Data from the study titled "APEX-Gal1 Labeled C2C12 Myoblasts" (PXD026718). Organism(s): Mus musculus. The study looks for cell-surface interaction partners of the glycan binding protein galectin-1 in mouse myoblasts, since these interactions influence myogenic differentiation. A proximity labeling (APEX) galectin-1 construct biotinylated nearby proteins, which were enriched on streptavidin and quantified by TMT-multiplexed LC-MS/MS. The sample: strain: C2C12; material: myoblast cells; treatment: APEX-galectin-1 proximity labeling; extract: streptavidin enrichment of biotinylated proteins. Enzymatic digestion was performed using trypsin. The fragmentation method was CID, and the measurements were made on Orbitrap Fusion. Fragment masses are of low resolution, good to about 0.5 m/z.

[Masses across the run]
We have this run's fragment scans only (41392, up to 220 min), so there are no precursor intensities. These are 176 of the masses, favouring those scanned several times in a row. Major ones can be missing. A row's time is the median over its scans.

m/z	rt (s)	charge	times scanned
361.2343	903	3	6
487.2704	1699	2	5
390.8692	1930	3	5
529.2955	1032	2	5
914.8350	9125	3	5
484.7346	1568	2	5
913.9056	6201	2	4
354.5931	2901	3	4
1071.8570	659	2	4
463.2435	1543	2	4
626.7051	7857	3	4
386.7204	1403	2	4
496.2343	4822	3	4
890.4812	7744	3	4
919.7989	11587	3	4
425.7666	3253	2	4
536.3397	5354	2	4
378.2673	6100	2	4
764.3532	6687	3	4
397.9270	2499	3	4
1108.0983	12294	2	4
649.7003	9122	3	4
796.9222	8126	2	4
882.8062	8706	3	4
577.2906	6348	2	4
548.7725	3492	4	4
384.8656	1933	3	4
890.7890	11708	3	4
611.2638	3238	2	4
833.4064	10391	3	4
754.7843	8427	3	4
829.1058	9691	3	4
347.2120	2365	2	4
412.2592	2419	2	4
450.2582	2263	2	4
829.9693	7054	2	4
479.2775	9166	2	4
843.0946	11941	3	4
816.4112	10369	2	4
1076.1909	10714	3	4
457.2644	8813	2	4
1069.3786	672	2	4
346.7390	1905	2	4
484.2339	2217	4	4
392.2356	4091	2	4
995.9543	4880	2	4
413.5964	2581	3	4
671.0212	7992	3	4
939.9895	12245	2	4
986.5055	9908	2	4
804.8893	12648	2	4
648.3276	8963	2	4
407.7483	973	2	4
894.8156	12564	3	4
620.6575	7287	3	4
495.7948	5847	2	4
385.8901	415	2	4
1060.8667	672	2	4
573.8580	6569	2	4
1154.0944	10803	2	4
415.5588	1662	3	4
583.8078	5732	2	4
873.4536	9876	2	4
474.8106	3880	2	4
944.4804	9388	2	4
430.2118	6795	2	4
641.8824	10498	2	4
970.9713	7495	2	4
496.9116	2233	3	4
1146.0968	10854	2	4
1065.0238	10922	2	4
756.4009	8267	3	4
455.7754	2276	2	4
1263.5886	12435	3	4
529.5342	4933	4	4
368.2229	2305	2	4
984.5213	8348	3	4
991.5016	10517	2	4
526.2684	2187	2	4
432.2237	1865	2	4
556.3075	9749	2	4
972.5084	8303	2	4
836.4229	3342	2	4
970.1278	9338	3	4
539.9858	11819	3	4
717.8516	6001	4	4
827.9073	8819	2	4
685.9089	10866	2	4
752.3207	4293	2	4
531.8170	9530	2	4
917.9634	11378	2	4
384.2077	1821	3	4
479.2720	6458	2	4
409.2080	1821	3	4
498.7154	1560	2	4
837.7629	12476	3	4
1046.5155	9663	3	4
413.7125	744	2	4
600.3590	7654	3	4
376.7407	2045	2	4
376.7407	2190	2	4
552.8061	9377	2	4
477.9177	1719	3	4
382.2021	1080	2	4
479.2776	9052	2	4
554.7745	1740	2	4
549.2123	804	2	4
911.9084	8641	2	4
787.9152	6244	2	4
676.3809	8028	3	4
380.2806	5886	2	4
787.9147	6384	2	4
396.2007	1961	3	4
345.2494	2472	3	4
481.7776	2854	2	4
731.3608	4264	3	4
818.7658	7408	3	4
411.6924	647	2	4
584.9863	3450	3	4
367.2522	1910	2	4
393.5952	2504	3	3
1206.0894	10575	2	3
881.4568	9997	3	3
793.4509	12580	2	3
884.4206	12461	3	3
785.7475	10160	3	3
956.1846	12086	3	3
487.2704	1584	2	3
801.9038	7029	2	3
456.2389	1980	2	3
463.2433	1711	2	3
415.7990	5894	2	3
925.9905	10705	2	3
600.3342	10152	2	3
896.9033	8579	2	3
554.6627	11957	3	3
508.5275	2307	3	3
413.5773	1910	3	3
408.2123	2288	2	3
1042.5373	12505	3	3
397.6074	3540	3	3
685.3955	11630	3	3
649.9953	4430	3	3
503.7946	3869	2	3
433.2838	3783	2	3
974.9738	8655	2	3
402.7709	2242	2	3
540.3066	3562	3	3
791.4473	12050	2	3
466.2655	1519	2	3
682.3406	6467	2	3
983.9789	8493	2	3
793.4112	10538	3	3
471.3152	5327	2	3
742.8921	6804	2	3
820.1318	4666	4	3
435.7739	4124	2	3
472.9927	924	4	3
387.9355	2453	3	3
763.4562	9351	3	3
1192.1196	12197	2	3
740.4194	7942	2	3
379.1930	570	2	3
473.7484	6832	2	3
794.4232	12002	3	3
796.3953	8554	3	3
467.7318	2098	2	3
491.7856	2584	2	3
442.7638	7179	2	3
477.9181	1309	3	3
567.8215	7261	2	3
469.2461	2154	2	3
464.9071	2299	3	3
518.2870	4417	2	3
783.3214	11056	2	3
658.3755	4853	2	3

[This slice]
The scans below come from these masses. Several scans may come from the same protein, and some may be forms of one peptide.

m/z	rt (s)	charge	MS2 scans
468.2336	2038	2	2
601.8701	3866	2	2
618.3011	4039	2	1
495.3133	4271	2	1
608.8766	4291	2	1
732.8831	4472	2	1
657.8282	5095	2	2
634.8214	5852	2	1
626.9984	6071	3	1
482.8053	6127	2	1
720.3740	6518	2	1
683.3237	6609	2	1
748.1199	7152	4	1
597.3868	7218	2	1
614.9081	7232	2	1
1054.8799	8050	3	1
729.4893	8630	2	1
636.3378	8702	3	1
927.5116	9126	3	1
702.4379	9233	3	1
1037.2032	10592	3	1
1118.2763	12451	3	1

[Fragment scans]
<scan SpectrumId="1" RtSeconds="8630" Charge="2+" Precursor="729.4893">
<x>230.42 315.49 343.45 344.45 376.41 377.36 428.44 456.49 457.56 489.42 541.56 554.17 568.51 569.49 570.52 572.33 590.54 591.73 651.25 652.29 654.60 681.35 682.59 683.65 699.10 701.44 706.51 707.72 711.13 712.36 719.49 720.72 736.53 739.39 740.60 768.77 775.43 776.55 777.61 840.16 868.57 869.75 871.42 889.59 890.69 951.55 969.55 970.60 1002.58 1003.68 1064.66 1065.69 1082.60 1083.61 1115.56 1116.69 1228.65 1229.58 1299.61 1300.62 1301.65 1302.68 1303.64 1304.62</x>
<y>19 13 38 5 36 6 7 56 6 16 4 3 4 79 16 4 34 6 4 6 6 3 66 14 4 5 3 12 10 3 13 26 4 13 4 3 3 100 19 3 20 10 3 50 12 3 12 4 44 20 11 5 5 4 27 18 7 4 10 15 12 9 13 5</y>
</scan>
ID: (+229.16)-LILIGETIK(+229.16), probability 99%
Explained peaks:
a1 315.49
b1 343.45
y1 376.41
y1 isotope 377.36
a2 428.44
b2 456.49
b2 isotope 457.56
y2 489.42
a3 541.56
b3 569.49
b3 isotope 570.52
y3-H2O 572.33
y3 590.54
y3 isotope 591.73
a4 654.60
b4 682.59
b4 isotope 683.65
y4-H2O 701.44
y4 719.49
precursor-H2O^2+ 720.72
b5 739.39
y5 776.55
y5 isotope 777.61
b6 868.57
b6 isotope 869.75
y6 889.59
y6 isotope 890.69
b7-H2O 951.55
b7 969.55
b7 isotope 970.60
y7 1002.58
y7 isotope 1003.68
b8-H2O 1064.66
b8-H2O isotope 1065.69
b8 1082.60
b8 isotope 1083.61
y8 1115.56
y8 isotope 1116.69

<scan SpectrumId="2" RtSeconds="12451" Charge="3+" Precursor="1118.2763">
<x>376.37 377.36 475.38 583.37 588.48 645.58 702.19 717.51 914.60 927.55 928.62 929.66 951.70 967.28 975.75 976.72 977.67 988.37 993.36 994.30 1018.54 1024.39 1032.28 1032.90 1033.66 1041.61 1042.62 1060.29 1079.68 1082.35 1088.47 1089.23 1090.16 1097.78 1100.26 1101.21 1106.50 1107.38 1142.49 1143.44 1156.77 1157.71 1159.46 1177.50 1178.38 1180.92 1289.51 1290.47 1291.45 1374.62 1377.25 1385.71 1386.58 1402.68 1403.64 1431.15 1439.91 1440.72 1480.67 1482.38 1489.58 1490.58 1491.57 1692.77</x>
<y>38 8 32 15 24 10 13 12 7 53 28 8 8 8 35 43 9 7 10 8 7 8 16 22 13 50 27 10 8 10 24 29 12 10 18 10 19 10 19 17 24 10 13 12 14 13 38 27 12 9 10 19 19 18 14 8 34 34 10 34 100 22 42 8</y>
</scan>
ID: DGSIPLPAEILAGGC(+57.02)AGGSQVIFTNPLEIVK(+229.16), probability 99%
Explained peaks:
y1 376.37
y1 isotope 377.36
y2 475.38
b6 583.37
y3 588.48
y9^2+ 645.58
y10^2+ 702.19
y4 717.51
y6 927.55
y6 isotope 928.62
y16^2+ 951.70
b21^2+ 975.75
b10 993.36
b10 isotope 994.30
b22^2+ 1032.90
y7 1041.61
y7 isotope 1042.62
y18^2+ 1060.29
y19-H2O^2+ 1079.68
y19^2+ or b11-H2O 1088.47
b11 1106.50
b11 isotope 1107.38
y8 1142.49
y8 isotope 1143.44
b24^2+ 1156.77
b12-H2O 1159.46
b12 1177.50
y21^2+ 1180.92
y9 1289.51
y9 isotope 1290.47
y25^2+ or y10-NH3 1385.71
y10 1402.68
y10 isotope 1403.64
b29^2+ 1439.91
b30^2+ 1489.58

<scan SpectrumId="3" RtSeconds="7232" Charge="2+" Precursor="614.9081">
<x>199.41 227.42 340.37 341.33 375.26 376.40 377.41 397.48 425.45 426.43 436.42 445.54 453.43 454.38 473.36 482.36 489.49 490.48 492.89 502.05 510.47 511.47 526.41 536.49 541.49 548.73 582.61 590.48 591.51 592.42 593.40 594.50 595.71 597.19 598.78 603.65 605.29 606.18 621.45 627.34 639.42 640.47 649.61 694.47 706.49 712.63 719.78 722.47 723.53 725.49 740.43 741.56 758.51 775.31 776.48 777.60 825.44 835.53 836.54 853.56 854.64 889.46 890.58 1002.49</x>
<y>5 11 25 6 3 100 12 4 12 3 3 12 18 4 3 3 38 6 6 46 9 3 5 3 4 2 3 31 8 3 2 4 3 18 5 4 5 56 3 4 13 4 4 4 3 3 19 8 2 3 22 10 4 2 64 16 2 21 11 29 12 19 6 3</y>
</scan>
Against scan 1, the neutral mass is about 229.16 Da lighter. Shared peaks include that scan's y1, y2, y3, y5 and y6. Shifted by that mass: that scan's b2 to 227.42, b3 to 340.37, b4 to 453.43, b5 to 510.47, b6 to 639.42.
ID: LILIGETIK(+229.16), probability 99%
Explained peaks:
b2 227.42
b3 340.37
y1 376.40
y1 isotope 377.41
a4 425.45
y6^2+ 445.54
b4 453.43
b4 isotope 454.38
y2 489.49
y2 isotope 490.48
y7^2+ 502.05
b5 510.47
b5 isotope 511.47
y3 590.48
y3 isotope 591.51
precursor-H2O^2+ 606.18
b6-H2O 621.45
b6 639.42
b6 isotope 640.47
b7-H2O 722.47
b7-H2O isotope 723.53
b7 740.43
b7 isotope 741.56
y5-H2O 758.51
y5 776.48
y5 isotope 777.60
b8-H2O 835.53
b8-H2O isotope 836.54
b8 853.56
b8 isotope 854.64
y6 889.46
y6 isotope 890.58

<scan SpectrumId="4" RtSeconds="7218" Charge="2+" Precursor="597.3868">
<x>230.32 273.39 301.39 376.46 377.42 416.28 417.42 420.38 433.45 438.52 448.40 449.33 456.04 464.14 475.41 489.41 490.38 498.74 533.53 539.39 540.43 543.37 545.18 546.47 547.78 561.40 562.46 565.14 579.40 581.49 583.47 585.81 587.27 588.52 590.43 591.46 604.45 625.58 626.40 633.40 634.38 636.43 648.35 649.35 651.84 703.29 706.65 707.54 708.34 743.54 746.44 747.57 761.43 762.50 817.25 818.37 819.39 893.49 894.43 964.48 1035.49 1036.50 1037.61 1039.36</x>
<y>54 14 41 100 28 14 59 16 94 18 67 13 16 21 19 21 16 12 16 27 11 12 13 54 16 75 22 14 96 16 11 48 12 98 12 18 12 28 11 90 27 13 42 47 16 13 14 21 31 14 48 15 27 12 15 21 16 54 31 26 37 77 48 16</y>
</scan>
ID: (+229.16)-AFLSLGK(+229.16), probability 99%
Explained peaks:
a1 273.39
b1 301.39
y1 376.46
y1 isotope 377.42
y2-NH3 416.28
a2 420.38
y2 433.45
b2 448.40
b2 isotope 449.33
a3 533.53
b3-H2O 543.37
y3 546.47
b3 561.40
b3 isotope 562.46
precursor-H2O^2+ 588.52
y4 633.40
y4 isotope 634.38
b4 648.35
b5-H2O 743.54
y5 746.44
y5 isotope 747.57
b5 761.43
b5 isotope 762.50
b6 818.37
y6 893.49
y6 isotope 894.43

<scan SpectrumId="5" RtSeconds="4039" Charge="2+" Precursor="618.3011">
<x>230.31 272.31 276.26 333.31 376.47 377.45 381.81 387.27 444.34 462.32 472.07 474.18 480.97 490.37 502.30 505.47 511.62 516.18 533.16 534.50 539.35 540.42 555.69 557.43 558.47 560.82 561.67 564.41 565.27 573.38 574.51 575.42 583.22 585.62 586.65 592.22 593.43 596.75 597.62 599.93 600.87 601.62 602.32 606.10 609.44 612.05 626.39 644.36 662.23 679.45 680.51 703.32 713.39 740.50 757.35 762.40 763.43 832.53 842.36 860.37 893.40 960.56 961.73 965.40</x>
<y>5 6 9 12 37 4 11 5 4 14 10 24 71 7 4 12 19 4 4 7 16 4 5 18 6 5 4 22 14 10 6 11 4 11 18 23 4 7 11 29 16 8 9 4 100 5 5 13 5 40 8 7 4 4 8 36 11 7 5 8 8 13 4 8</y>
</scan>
ID: DC(+57.02)PTPMGTK(+229.16), probability 98%
Explained peaks:
b2 276.26
y4^2+ 333.31
y1 376.47
y1 isotope 377.45
y5^2+ 381.81
b4 474.18
y7^2+ 480.97
y3 534.50
y8^2+ 560.82
precursor-H2O^2+ 609.44
y5 762.40
y5 isotope 763.43
b8-H2O 842.36
b8 860.37
y7 960.56
y7 isotope 961.73

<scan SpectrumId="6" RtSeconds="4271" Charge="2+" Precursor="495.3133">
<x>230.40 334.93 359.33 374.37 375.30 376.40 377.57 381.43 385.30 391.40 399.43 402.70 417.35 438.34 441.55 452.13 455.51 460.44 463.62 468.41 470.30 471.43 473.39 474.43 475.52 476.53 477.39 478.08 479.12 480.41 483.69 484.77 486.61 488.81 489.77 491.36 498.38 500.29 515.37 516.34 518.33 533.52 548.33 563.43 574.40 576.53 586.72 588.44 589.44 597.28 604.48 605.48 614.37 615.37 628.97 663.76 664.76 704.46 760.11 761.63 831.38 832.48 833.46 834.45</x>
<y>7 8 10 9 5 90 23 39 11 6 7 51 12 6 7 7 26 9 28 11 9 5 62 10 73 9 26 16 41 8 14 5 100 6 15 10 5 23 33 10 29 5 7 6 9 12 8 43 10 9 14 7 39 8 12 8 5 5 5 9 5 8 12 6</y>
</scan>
ID: SSNILVK(+229.16), probability 90%
Explained peaks:
y1-NH3 359.33
y1 376.40
y1 isotope 377.57
b4-NH3 385.30
y6^2+ 452.13
y2 475.52
y2 isotope 476.53
precursor-H2O^2+ 486.61
b5-NH3 498.38
b5 515.37
b5 isotope 516.34
y3 588.44
y3 isotope 589.44
b6 614.37
b6 isotope 615.37

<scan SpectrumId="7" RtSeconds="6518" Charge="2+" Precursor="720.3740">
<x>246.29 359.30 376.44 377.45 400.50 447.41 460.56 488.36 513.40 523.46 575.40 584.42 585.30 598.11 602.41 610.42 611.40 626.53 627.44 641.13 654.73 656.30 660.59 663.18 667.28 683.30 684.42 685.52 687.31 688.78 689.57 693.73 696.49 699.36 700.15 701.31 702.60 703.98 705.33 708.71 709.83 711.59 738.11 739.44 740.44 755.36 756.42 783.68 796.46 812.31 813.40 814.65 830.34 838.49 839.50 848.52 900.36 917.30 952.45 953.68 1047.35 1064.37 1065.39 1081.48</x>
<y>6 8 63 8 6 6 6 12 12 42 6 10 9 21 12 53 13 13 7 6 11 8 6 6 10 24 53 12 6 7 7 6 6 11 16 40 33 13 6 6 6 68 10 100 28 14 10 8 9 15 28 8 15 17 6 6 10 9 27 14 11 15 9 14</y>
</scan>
ID: MNLENVESFK(+229.16), probability 99%
Explained peaks:
b2 246.29
b3 or y1-NH3 359.30
y1 376.44
y1 isotope 377.45
b4 488.36
y2 523.46
y8^2+ 598.11
b5 602.41
y3 610.42
y3 isotope 611.40
b6-H2O 683.30
b6 701.31
precursor-H2O^2+ 711.59
y4 739.44
y4 isotope 740.44
b7-H2O 812.31
b7-NH3 813.40
b7 830.34
y5 838.49
y5 isotope 839.50
b8-NH3 900.36
b8 917.30
y6 952.45
b9-NH3 1047.35
b9 1064.37
b9 isotope 1065.39
y7 1081.48

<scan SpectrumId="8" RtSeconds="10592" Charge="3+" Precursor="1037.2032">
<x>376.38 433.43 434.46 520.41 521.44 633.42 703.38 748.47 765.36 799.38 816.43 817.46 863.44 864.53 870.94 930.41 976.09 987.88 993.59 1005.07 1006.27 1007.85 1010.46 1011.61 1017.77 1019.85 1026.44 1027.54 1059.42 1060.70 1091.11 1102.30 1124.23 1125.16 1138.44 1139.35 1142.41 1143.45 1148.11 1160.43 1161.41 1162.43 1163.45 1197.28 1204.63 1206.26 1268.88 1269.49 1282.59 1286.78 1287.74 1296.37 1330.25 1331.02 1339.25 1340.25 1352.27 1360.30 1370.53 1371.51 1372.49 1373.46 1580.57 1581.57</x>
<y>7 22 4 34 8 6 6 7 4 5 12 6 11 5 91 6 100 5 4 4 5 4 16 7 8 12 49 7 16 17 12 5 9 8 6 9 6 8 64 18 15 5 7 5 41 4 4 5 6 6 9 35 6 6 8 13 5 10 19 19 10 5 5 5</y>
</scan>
ID: VTSMQGVINETPLPIDLYQFDDISGK(+229.16), probability 99%
Explained peaks:
y1 376.38
y2 433.43
y2 isotope 434.46
y3 520.41
y3 isotope 521.44
y4 633.42
b7 703.38
y5 748.47
y11^2+ 765.36
b8-NH3 799.38
b8 816.43
b8 isotope 817.46
y6 863.44
y6 isotope 864.53
y13^2+ 870.94
b9 930.41
y7 1010.46
y7 isotope 1011.61
y16^2+ 1026.44
b10 1059.42
b20^2+ 1124.23
b11-H2O 1142.41
b11-NH3 1143.45
b11 1160.43
b11 isotope 1161.41
y19^2+ 1204.63
b23-H2O^2+ 1286.78
b24-H2O^2+ 1330.25
b24^2+ 1339.25
b13 1370.53
b13 isotope 1371.51

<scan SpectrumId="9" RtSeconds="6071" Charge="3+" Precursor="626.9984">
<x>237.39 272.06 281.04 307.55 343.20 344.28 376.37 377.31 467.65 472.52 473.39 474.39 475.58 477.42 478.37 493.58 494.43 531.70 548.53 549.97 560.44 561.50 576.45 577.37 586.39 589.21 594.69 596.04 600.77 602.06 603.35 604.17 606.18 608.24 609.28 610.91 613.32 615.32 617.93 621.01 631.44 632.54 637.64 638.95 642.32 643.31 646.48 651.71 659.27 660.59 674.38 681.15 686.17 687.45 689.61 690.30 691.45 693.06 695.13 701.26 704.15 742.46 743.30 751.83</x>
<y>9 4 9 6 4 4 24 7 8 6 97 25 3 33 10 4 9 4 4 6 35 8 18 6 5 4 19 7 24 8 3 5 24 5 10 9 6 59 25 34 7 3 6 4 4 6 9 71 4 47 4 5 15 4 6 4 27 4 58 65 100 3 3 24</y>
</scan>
ID: LTYHGFTLEDAASPK(+229.16), probability 95%
Explained peaks:
y2^2+ 237.39
y3^2+ 281.04
y1 376.37
y1 isotope 377.31
y2 473.39
y2 isotope 474.39
y3 560.44
y3 isotope 561.50
precursor-H2O^3+ 621.01
y4 631.44
y4 isotope 632.54
b12^2+ 660.59
a6 691.45
b13-H2O^2+ 695.13
b13^2+ 704.15
y12^2+ 751.83

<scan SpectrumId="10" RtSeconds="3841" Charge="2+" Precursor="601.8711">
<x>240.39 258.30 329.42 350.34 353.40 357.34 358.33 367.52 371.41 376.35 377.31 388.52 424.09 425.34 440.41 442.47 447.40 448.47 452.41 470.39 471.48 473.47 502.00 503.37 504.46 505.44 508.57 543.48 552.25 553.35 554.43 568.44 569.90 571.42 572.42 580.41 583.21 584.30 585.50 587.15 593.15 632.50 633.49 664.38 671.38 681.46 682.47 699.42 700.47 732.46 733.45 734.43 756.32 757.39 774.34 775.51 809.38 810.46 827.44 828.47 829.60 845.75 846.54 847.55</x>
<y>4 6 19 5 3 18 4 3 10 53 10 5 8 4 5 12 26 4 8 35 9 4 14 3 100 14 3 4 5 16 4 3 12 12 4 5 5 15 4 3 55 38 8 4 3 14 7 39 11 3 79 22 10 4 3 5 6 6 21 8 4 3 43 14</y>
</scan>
ID: VTGVITQGAK(+229.16), probability 99%
Explained peaks:
b3 258.30
a4 329.42
b4 357.34
y1 376.35
y1 isotope 377.31
y2 447.40
y2 isotope 448.47
b5-H2O 452.41
b5 470.39
b5 isotope 471.48
y8^2+ 502.00
y3 504.46
y3 isotope 505.44
b6-H2O 553.35
b6-H2O isotope 554.43
b6 571.42
b6 isotope 572.42
precursor-H2O^2+ 593.15
y4 632.50
y4 isotope 633.49
b7-H2O 681.46
b7 699.42
b7 isotope 700.47
y5 733.45
y5 isotope 734.43
b8 756.32
b8 isotope 757.39
b9 827.44
y6 846.54
y6 isotope 847.55

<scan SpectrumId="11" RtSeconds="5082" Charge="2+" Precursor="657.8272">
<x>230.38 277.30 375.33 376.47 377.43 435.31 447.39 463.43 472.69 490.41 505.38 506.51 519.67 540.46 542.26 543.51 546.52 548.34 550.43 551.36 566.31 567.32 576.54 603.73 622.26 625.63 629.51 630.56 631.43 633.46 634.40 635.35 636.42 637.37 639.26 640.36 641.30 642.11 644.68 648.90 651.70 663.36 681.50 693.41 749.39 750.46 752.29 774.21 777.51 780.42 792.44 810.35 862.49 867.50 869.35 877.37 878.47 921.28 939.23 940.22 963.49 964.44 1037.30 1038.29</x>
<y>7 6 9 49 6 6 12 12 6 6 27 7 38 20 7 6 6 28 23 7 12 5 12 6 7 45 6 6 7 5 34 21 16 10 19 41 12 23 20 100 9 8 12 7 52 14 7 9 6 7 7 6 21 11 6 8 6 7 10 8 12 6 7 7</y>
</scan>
ID: YGMTLDEEK(+229.16), probability 99%
Explained peaks:
y4^2+ 375.33
y1 376.47
y1 isotope 377.43
b4-H2O 435.31
y2 505.38
y2 isotope 506.51
b5-H2O 548.34
b5 566.31
b5 isotope 567.32
y8^2+ 576.54
y3 634.40
precursor-H2O^2+ 648.90
b6-H2O 663.36
y4 749.39
y4 isotope 750.46
b7-H2O 792.44
b7 810.35
y5 862.49
y6 963.49
y6 isotope 964.44

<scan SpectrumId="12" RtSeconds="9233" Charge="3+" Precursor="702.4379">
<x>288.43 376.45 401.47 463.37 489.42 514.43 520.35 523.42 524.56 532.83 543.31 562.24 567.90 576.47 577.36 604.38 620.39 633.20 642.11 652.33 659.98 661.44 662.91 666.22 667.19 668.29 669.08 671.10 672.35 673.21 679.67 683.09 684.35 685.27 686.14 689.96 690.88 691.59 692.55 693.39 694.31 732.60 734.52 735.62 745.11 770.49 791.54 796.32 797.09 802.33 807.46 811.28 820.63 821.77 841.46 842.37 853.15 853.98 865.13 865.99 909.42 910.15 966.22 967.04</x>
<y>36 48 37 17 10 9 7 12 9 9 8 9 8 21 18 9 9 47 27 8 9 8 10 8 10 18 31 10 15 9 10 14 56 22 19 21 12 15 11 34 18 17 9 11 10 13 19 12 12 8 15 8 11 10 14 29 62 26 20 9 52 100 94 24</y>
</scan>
ID: K(+229.16)QLPDVQLLAQQLLLR, probability 90%
Explained peaks:
y2 288.43
y3 401.47
y4 514.43
b8^2+ 576.47
b9^2+ 633.20
b11^2+ 732.60
y6 770.49
b12^2+ 796.32
y7 841.46
b13^2+ 853.15
b14^2+ 909.42
b15^2+ 966.22

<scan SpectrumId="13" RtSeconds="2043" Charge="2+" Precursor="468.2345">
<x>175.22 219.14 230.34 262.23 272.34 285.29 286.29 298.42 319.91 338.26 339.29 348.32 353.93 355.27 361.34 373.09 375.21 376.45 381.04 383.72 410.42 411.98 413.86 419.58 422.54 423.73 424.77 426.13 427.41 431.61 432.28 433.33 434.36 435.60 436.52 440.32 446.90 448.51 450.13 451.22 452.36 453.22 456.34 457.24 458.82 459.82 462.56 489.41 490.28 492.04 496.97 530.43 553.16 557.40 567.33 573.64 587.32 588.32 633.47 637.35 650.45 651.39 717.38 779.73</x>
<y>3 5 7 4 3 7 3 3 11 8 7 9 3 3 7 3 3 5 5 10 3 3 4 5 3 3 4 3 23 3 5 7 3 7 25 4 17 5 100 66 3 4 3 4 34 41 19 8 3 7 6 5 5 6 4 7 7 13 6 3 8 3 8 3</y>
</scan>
ID: M(+15.99)AEVQVSR, probability 99%
Explained peaks:
y1 175.22
b2 219.14
y2 262.23
b3 348.32
y3 361.34
precursor-H2O^2+ 458.82
y4 489.41
y4 isotope 490.28
y5 588.32
y6 717.38

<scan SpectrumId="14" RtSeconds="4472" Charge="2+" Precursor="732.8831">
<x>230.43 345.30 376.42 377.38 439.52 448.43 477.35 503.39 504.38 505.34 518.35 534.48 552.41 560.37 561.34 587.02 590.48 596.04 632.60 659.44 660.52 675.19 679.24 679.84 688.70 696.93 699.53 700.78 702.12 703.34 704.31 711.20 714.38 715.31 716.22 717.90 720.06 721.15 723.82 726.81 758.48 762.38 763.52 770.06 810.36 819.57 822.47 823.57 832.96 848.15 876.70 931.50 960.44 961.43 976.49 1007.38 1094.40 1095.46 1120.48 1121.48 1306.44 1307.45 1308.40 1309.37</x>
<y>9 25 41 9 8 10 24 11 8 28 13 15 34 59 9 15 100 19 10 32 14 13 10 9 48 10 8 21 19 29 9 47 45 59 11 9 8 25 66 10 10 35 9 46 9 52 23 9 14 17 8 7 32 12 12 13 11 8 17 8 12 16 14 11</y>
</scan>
Compared with scan 5, this peptide measures about 229.16 Da heavier. Recurring here: that scan's y1, y3, y5 and y7. Moved by the same mass: that scan's b2 to 505.34, b4 to 703.34.
ID: (+229.16)-DC(+57.02)PTPMGTK(+229.16), probability 95%
Explained peaks:
b1 345.30
y1 376.42
y1 isotope 377.38
y2 or a2 477.35
b2 505.34
y3 534.48
b4 703.34
b4 isotope 704.31
precursor-H2O^2+ 723.82
y5 762.38
y5 isotope 763.52
b6 931.50
y7 960.44
y7 isotope 961.43
y8 1120.48
y8 isotope 1121.48

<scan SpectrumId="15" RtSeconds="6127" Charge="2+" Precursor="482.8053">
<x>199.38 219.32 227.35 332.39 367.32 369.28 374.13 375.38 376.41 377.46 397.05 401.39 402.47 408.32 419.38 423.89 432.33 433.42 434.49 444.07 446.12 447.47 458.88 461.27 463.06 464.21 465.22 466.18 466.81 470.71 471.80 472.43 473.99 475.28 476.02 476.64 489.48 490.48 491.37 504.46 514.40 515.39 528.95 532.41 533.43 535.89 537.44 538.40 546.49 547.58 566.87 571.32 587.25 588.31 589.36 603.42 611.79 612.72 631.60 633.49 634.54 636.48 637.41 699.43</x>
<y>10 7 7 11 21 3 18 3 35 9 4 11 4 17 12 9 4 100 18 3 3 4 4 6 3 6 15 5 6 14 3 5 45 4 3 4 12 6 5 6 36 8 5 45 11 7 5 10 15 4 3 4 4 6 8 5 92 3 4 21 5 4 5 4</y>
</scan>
Relative to scan 4, the neutral mass is about 229.16 Da lighter. Recurring here: that scan's y1, y2, y3 and y4. Shifted by that mass: scan 4's b2 to 219.32, b3 to 332.39, b4 to 419.38, b5 to 532.41, b6 to 589.36.
ID: AFLSLGK(+229.16), probability 99%
Explained peaks:
b2 219.32
b3 332.39
y5^2+ 374.13
y1 376.41
y1 isotope 377.46
b4-H2O 401.39
b4 419.38
y2 433.42
y2 isotope 434.49
precursor-H2O^2+ 473.99
b5-H2O 514.40
b5-H2O isotope 515.39
b5 532.41
b5 isotope 533.43
y3 546.49
y3 isotope 547.58
b6 589.36
y4 633.49
y4 isotope 634.54

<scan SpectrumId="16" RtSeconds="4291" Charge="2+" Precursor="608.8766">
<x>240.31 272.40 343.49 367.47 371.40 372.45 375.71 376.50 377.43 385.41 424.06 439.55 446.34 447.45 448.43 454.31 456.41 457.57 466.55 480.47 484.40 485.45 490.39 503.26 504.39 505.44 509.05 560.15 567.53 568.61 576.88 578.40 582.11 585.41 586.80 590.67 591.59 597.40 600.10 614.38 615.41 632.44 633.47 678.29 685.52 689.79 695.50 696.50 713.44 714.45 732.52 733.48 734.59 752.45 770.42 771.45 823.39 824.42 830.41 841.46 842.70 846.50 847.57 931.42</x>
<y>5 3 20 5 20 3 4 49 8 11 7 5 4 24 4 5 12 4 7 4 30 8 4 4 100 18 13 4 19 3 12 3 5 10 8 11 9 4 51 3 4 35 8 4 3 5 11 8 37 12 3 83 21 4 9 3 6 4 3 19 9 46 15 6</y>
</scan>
ID: VTGIITQGAK(+229.16), probability 99%
Explained peaks:
b3-H2O 240.31
b4 371.40
b4 isotope 372.45
y1 376.50
y1 isotope 377.43
y2 447.45
y2 isotope 448.43
a5 456.41
y7^2+ 480.47
b5 484.40
b5 isotope 485.45
y3 504.39
y3 isotope 505.44
y8^2+ 509.05
b6 585.41
precursor-H2O^2+ 600.10
y4-H2O 614.38
y4-NH3 615.41
y4 632.44
y4 isotope 633.47
b7-H2O 695.50
b7 713.44
b7 isotope 714.45
y5 733.48
y5 isotope 734.59
b8-H2O 752.45
b8 770.42
b8 isotope 771.45
b9 841.46
y6 846.50
y6 isotope 847.57

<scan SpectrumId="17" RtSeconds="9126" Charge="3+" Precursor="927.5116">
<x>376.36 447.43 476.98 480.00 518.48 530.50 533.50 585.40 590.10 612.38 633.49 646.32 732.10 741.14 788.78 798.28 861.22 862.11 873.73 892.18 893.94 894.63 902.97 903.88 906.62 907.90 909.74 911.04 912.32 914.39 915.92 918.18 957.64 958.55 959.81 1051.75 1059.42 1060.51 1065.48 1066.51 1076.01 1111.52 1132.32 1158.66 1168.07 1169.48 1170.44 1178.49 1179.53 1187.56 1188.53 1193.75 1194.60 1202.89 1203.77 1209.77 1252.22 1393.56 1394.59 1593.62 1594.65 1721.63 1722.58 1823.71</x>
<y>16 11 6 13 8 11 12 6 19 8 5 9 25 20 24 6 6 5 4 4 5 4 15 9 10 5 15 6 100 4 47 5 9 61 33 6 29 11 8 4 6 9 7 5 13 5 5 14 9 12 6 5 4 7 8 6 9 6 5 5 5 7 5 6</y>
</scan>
ID: (+229.16)-GLPDPQDIISQSLQTPSQQAAK(+229.16), probability 99%
Explained peaks:
y1 376.36
y2 447.43
y7^2+ 480.00
y3 518.48
y8^2+ 530.50
b8^2+ 533.50
b9^2+ 590.10
b4 612.38
y4 646.32
b12-H2O^2+ 732.10
b12^2+ 741.14
b15-H2O^2+ 902.97
b15^2+ 912.32
y7 958.55
y8 1059.42
y8 isotope 1060.51
b8 1065.48
b8 isotope 1066.51
y18-H2O^2+ 1076.01
b19^2+ 1132.32
b20-H2O^2+ 1158.66
b20^2+ 1168.07
y9-H2O 1169.48
b9 1178.49
b9 isotope 1179.53
y9 1187.56
y9 isotope 1188.53
b11 1393.56
b11 isotope 1394.59
b13 1593.62
b13 isotope 1594.65

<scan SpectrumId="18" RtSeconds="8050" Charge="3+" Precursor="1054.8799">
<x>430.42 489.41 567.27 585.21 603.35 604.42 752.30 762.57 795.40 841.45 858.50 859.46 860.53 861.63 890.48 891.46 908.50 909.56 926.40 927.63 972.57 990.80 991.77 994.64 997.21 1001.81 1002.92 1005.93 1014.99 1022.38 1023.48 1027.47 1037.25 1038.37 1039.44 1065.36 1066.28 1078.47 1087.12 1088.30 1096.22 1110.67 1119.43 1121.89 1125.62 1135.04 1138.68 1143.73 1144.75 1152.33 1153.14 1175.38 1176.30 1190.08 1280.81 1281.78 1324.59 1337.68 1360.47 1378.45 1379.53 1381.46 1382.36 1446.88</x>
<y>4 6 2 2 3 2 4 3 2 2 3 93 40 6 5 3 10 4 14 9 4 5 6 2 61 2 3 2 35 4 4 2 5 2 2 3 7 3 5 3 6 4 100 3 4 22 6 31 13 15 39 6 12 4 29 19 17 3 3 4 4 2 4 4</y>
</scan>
ID: SSPEDSPIIPETQVLHEETTIPGTDLK(+229.16), probability 99%
Explained peaks:
y2 489.41
b6-H2O 585.21
b6 603.35
y5 762.57
b8-H2O 795.40
y6-H2O 841.45
y6 859.46
y6 isotope 860.53
b9-H2O 908.50
b9-H2O isotope 909.56
b9 926.40
y7 972.57
y25^3+ or y16-H2O^2+ 997.21
y16^2+ 1005.93
b10 1023.48
b20^2+ 1096.22
y18^2+ 1119.43
b21-H2O^2+ 1143.73
b11 or b21^2+ 1152.33
y21^2+ 1280.81
y22^2+ 1324.59
b25^2+ 1337.68

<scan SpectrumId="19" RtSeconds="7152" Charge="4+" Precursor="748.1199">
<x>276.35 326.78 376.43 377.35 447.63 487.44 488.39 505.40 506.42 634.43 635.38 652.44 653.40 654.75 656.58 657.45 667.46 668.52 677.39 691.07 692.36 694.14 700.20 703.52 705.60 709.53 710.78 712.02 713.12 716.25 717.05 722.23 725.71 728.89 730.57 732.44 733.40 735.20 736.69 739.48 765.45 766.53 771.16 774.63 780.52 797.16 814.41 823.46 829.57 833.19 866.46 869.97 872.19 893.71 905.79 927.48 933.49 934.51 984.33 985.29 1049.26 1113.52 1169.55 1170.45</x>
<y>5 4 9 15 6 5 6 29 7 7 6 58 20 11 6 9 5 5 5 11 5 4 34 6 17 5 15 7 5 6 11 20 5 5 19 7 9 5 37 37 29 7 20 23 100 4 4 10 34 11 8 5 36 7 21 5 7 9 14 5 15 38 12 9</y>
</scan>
ID: VC(+57.02)DLLK(+229.16)EEHPTWDDEQLFQTTR, probability 99%
Explained peaks:
y2 276.35
y5^2+ 326.78
y3 377.35
y4-H2O 487.44
y4 505.40
y4 isotope 506.42
y5-H2O 634.43
y5 652.44
y5 isotope 653.40
b9^2+ 677.39
y6 765.45
y6 isotope 766.53
b17^3+ 780.52
b19^3+ 872.19
y7 893.71
b20^3+ 905.79
b15^2+ 1049.26
b16^2+ 1113.52
b17^2+ 1169.55

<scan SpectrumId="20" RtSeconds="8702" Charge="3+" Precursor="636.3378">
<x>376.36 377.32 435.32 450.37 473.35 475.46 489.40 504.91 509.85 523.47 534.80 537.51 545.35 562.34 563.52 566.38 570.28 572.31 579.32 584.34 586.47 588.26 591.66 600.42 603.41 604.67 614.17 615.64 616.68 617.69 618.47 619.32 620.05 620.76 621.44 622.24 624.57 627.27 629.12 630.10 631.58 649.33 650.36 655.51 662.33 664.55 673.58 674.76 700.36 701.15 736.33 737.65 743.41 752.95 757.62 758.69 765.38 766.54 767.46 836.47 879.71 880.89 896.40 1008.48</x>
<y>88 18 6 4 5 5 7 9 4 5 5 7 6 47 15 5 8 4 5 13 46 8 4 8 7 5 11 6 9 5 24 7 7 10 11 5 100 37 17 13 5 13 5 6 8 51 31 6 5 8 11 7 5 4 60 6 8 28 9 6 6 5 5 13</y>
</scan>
ID: (+229.16)-IFPYEEYSSWK(+229.16), probability 99%
Explained peaks:
y1 376.36
y1 isotope 377.32
y5^2+ 450.37
b6^2+ 504.91
y2 562.34
y2 isotope 563.52
y7-H2O^2+ or b3-NH3 570.28
y7^2+ 579.32
b7^2+ 586.47
b8-H2O^2+ 620.76
y3 649.33
y3 isotope 650.36
b9-H2O^2+ 664.55
b9^2+ 673.58
y4 736.33
b10-H2O^2+ 757.62
b10^2+ 766.54
b6 1008.48

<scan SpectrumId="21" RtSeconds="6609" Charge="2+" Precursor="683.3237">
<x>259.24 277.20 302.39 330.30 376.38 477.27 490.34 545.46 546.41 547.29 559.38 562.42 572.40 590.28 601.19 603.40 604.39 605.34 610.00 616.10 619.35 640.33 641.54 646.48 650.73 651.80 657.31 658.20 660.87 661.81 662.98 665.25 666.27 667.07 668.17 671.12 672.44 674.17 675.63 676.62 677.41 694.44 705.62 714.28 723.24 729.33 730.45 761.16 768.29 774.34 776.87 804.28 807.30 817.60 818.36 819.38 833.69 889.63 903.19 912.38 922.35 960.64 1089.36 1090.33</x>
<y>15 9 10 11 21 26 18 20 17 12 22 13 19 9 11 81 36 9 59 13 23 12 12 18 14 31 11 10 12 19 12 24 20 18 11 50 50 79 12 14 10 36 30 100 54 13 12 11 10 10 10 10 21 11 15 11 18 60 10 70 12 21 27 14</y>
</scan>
ID: (+229.16)-SELLGC(+57.02)AEEE, probability 99%
Explained peaks:
y2 277.20
y4 477.27
b3 559.38
b4 672.44
precursor-H2O^2+ 674.17
y6 694.44
b5 729.33
y7 807.30
b6 889.63
b7 960.64

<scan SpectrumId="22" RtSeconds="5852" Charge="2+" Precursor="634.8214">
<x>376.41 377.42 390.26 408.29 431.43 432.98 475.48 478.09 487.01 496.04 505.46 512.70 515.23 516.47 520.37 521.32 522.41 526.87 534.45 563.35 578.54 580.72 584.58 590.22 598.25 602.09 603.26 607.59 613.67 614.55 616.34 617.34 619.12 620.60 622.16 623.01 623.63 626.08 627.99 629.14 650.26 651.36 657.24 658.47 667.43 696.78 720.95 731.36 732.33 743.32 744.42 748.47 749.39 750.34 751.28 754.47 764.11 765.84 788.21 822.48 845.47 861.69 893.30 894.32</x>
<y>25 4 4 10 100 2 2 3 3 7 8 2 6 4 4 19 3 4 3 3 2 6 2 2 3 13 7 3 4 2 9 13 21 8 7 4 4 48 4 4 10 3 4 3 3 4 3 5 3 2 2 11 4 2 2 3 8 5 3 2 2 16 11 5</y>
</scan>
ID: DYEPPFGSK(+229.16), probability 98%
Explained peaks:
y1 376.41
y1 isotope 377.42
b3-H2O 390.26
b3 408.29
y6^2+ 431.43
b4 505.46
y3 520.37
precursor-H2O^2+ 626.08
y4 667.43
y6 861.69
b8 893.30
b8 isotope 894.32

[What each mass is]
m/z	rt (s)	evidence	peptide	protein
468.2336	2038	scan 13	M(+15.99)AEVQVSR	Tenm3
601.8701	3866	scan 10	VTGVITQGAK(+229.16)	Edil3
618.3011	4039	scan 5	DC(+57.02)PTPMGTK(+229.16)	Ptgs1
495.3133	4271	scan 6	SSNILVK(+229.16)	Tgfbr2
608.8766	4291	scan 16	VTGIITQGAK(+229.16)	Edil3
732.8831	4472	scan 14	(+229.16)-DC(+57.02)PTPMGTK(+229.16)	Ptgs1
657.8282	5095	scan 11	YGMTLDEEK(+229.16)	Tenm3
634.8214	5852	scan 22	DYEPPFGSK(+229.16)	Tgfbr2
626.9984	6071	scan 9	LTYHGFTLEDAASPK(+229.16)	Tgfbr2
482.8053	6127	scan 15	AFLSLGK(+229.16)	Tenm3
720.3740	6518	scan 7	MNLENVESFK(+229.16)	Tgfbr2
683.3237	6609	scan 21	(+229.16)-SELLGC(+57.02)AEEE	Edil3
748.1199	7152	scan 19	VC(+57.02)DLLK(+229.16)EEHPTWDDEQLFQTTR	Ptgs1
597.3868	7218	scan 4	(+229.16)-AFLSLGK(+229.16)	Tenm3
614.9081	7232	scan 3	LILIGETIK(+229.16)	Ptgs1 (or a close relative)
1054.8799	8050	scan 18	SSPEDSPIIPETQVLHEETTIPGTDLK(+229.16)	Tenm3
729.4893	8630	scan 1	(+229.16)-LILIGETIK(+229.16)	Ptgs1 (or a close relative)
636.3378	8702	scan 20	(+229.16)-IFPYEEYSSWK(+229.16)	Tgfbr2
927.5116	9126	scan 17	(+229.16)-GLPDPQDIISQSLQTPSQQAAK(+229.16)	Tenm3
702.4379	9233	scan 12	K(+229.16)QLPDVQLLAQQLLLR	Ptgs1
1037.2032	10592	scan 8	VTSMQGVINETPLPIDLYQFDDISGK(+229.16)	Tenm3
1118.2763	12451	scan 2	DGSIPLPAEILAGGC(+57.02)AGGSQVIFTNPLEIVK(+229.16)	Slc25a12

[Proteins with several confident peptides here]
- Scans 1, 3, 5, 12, 14 and 19: 4 peptides of Prostaglandin G/H synthase 1 (Ptgs1, P22437). These scans cover residues 160-168, 171-186 and 314-344 of its 602 residues. 1 of the peptides could also come from a close relative.
- Scans 4, 8, 11, 13, 15, 17 and 18: 6 peptides of Teneurin-3 (Tenm3, Q9WTS6). These scans cover residues 823-844, 986-1012, 2043-2068, 2479-2493 and 2625-2633 of its 2715 residues.
- Scans 6, 7, 9, 20 and 22: 5 peptides of TGF-beta receptor type-2 (Tgfbr2, Q62312). These scans cover residues 106-120, 278-288, 382-388, 434-443 and 469-477 of its 567 residues.
- Scans 10, 16 and 21: 3 peptides of EGF-like repeat and discoidin I-like domain-containing protein 3 (Edil3, O35474). These scans cover residues 226-235, 388-397 and 471-480 of its 480 residues.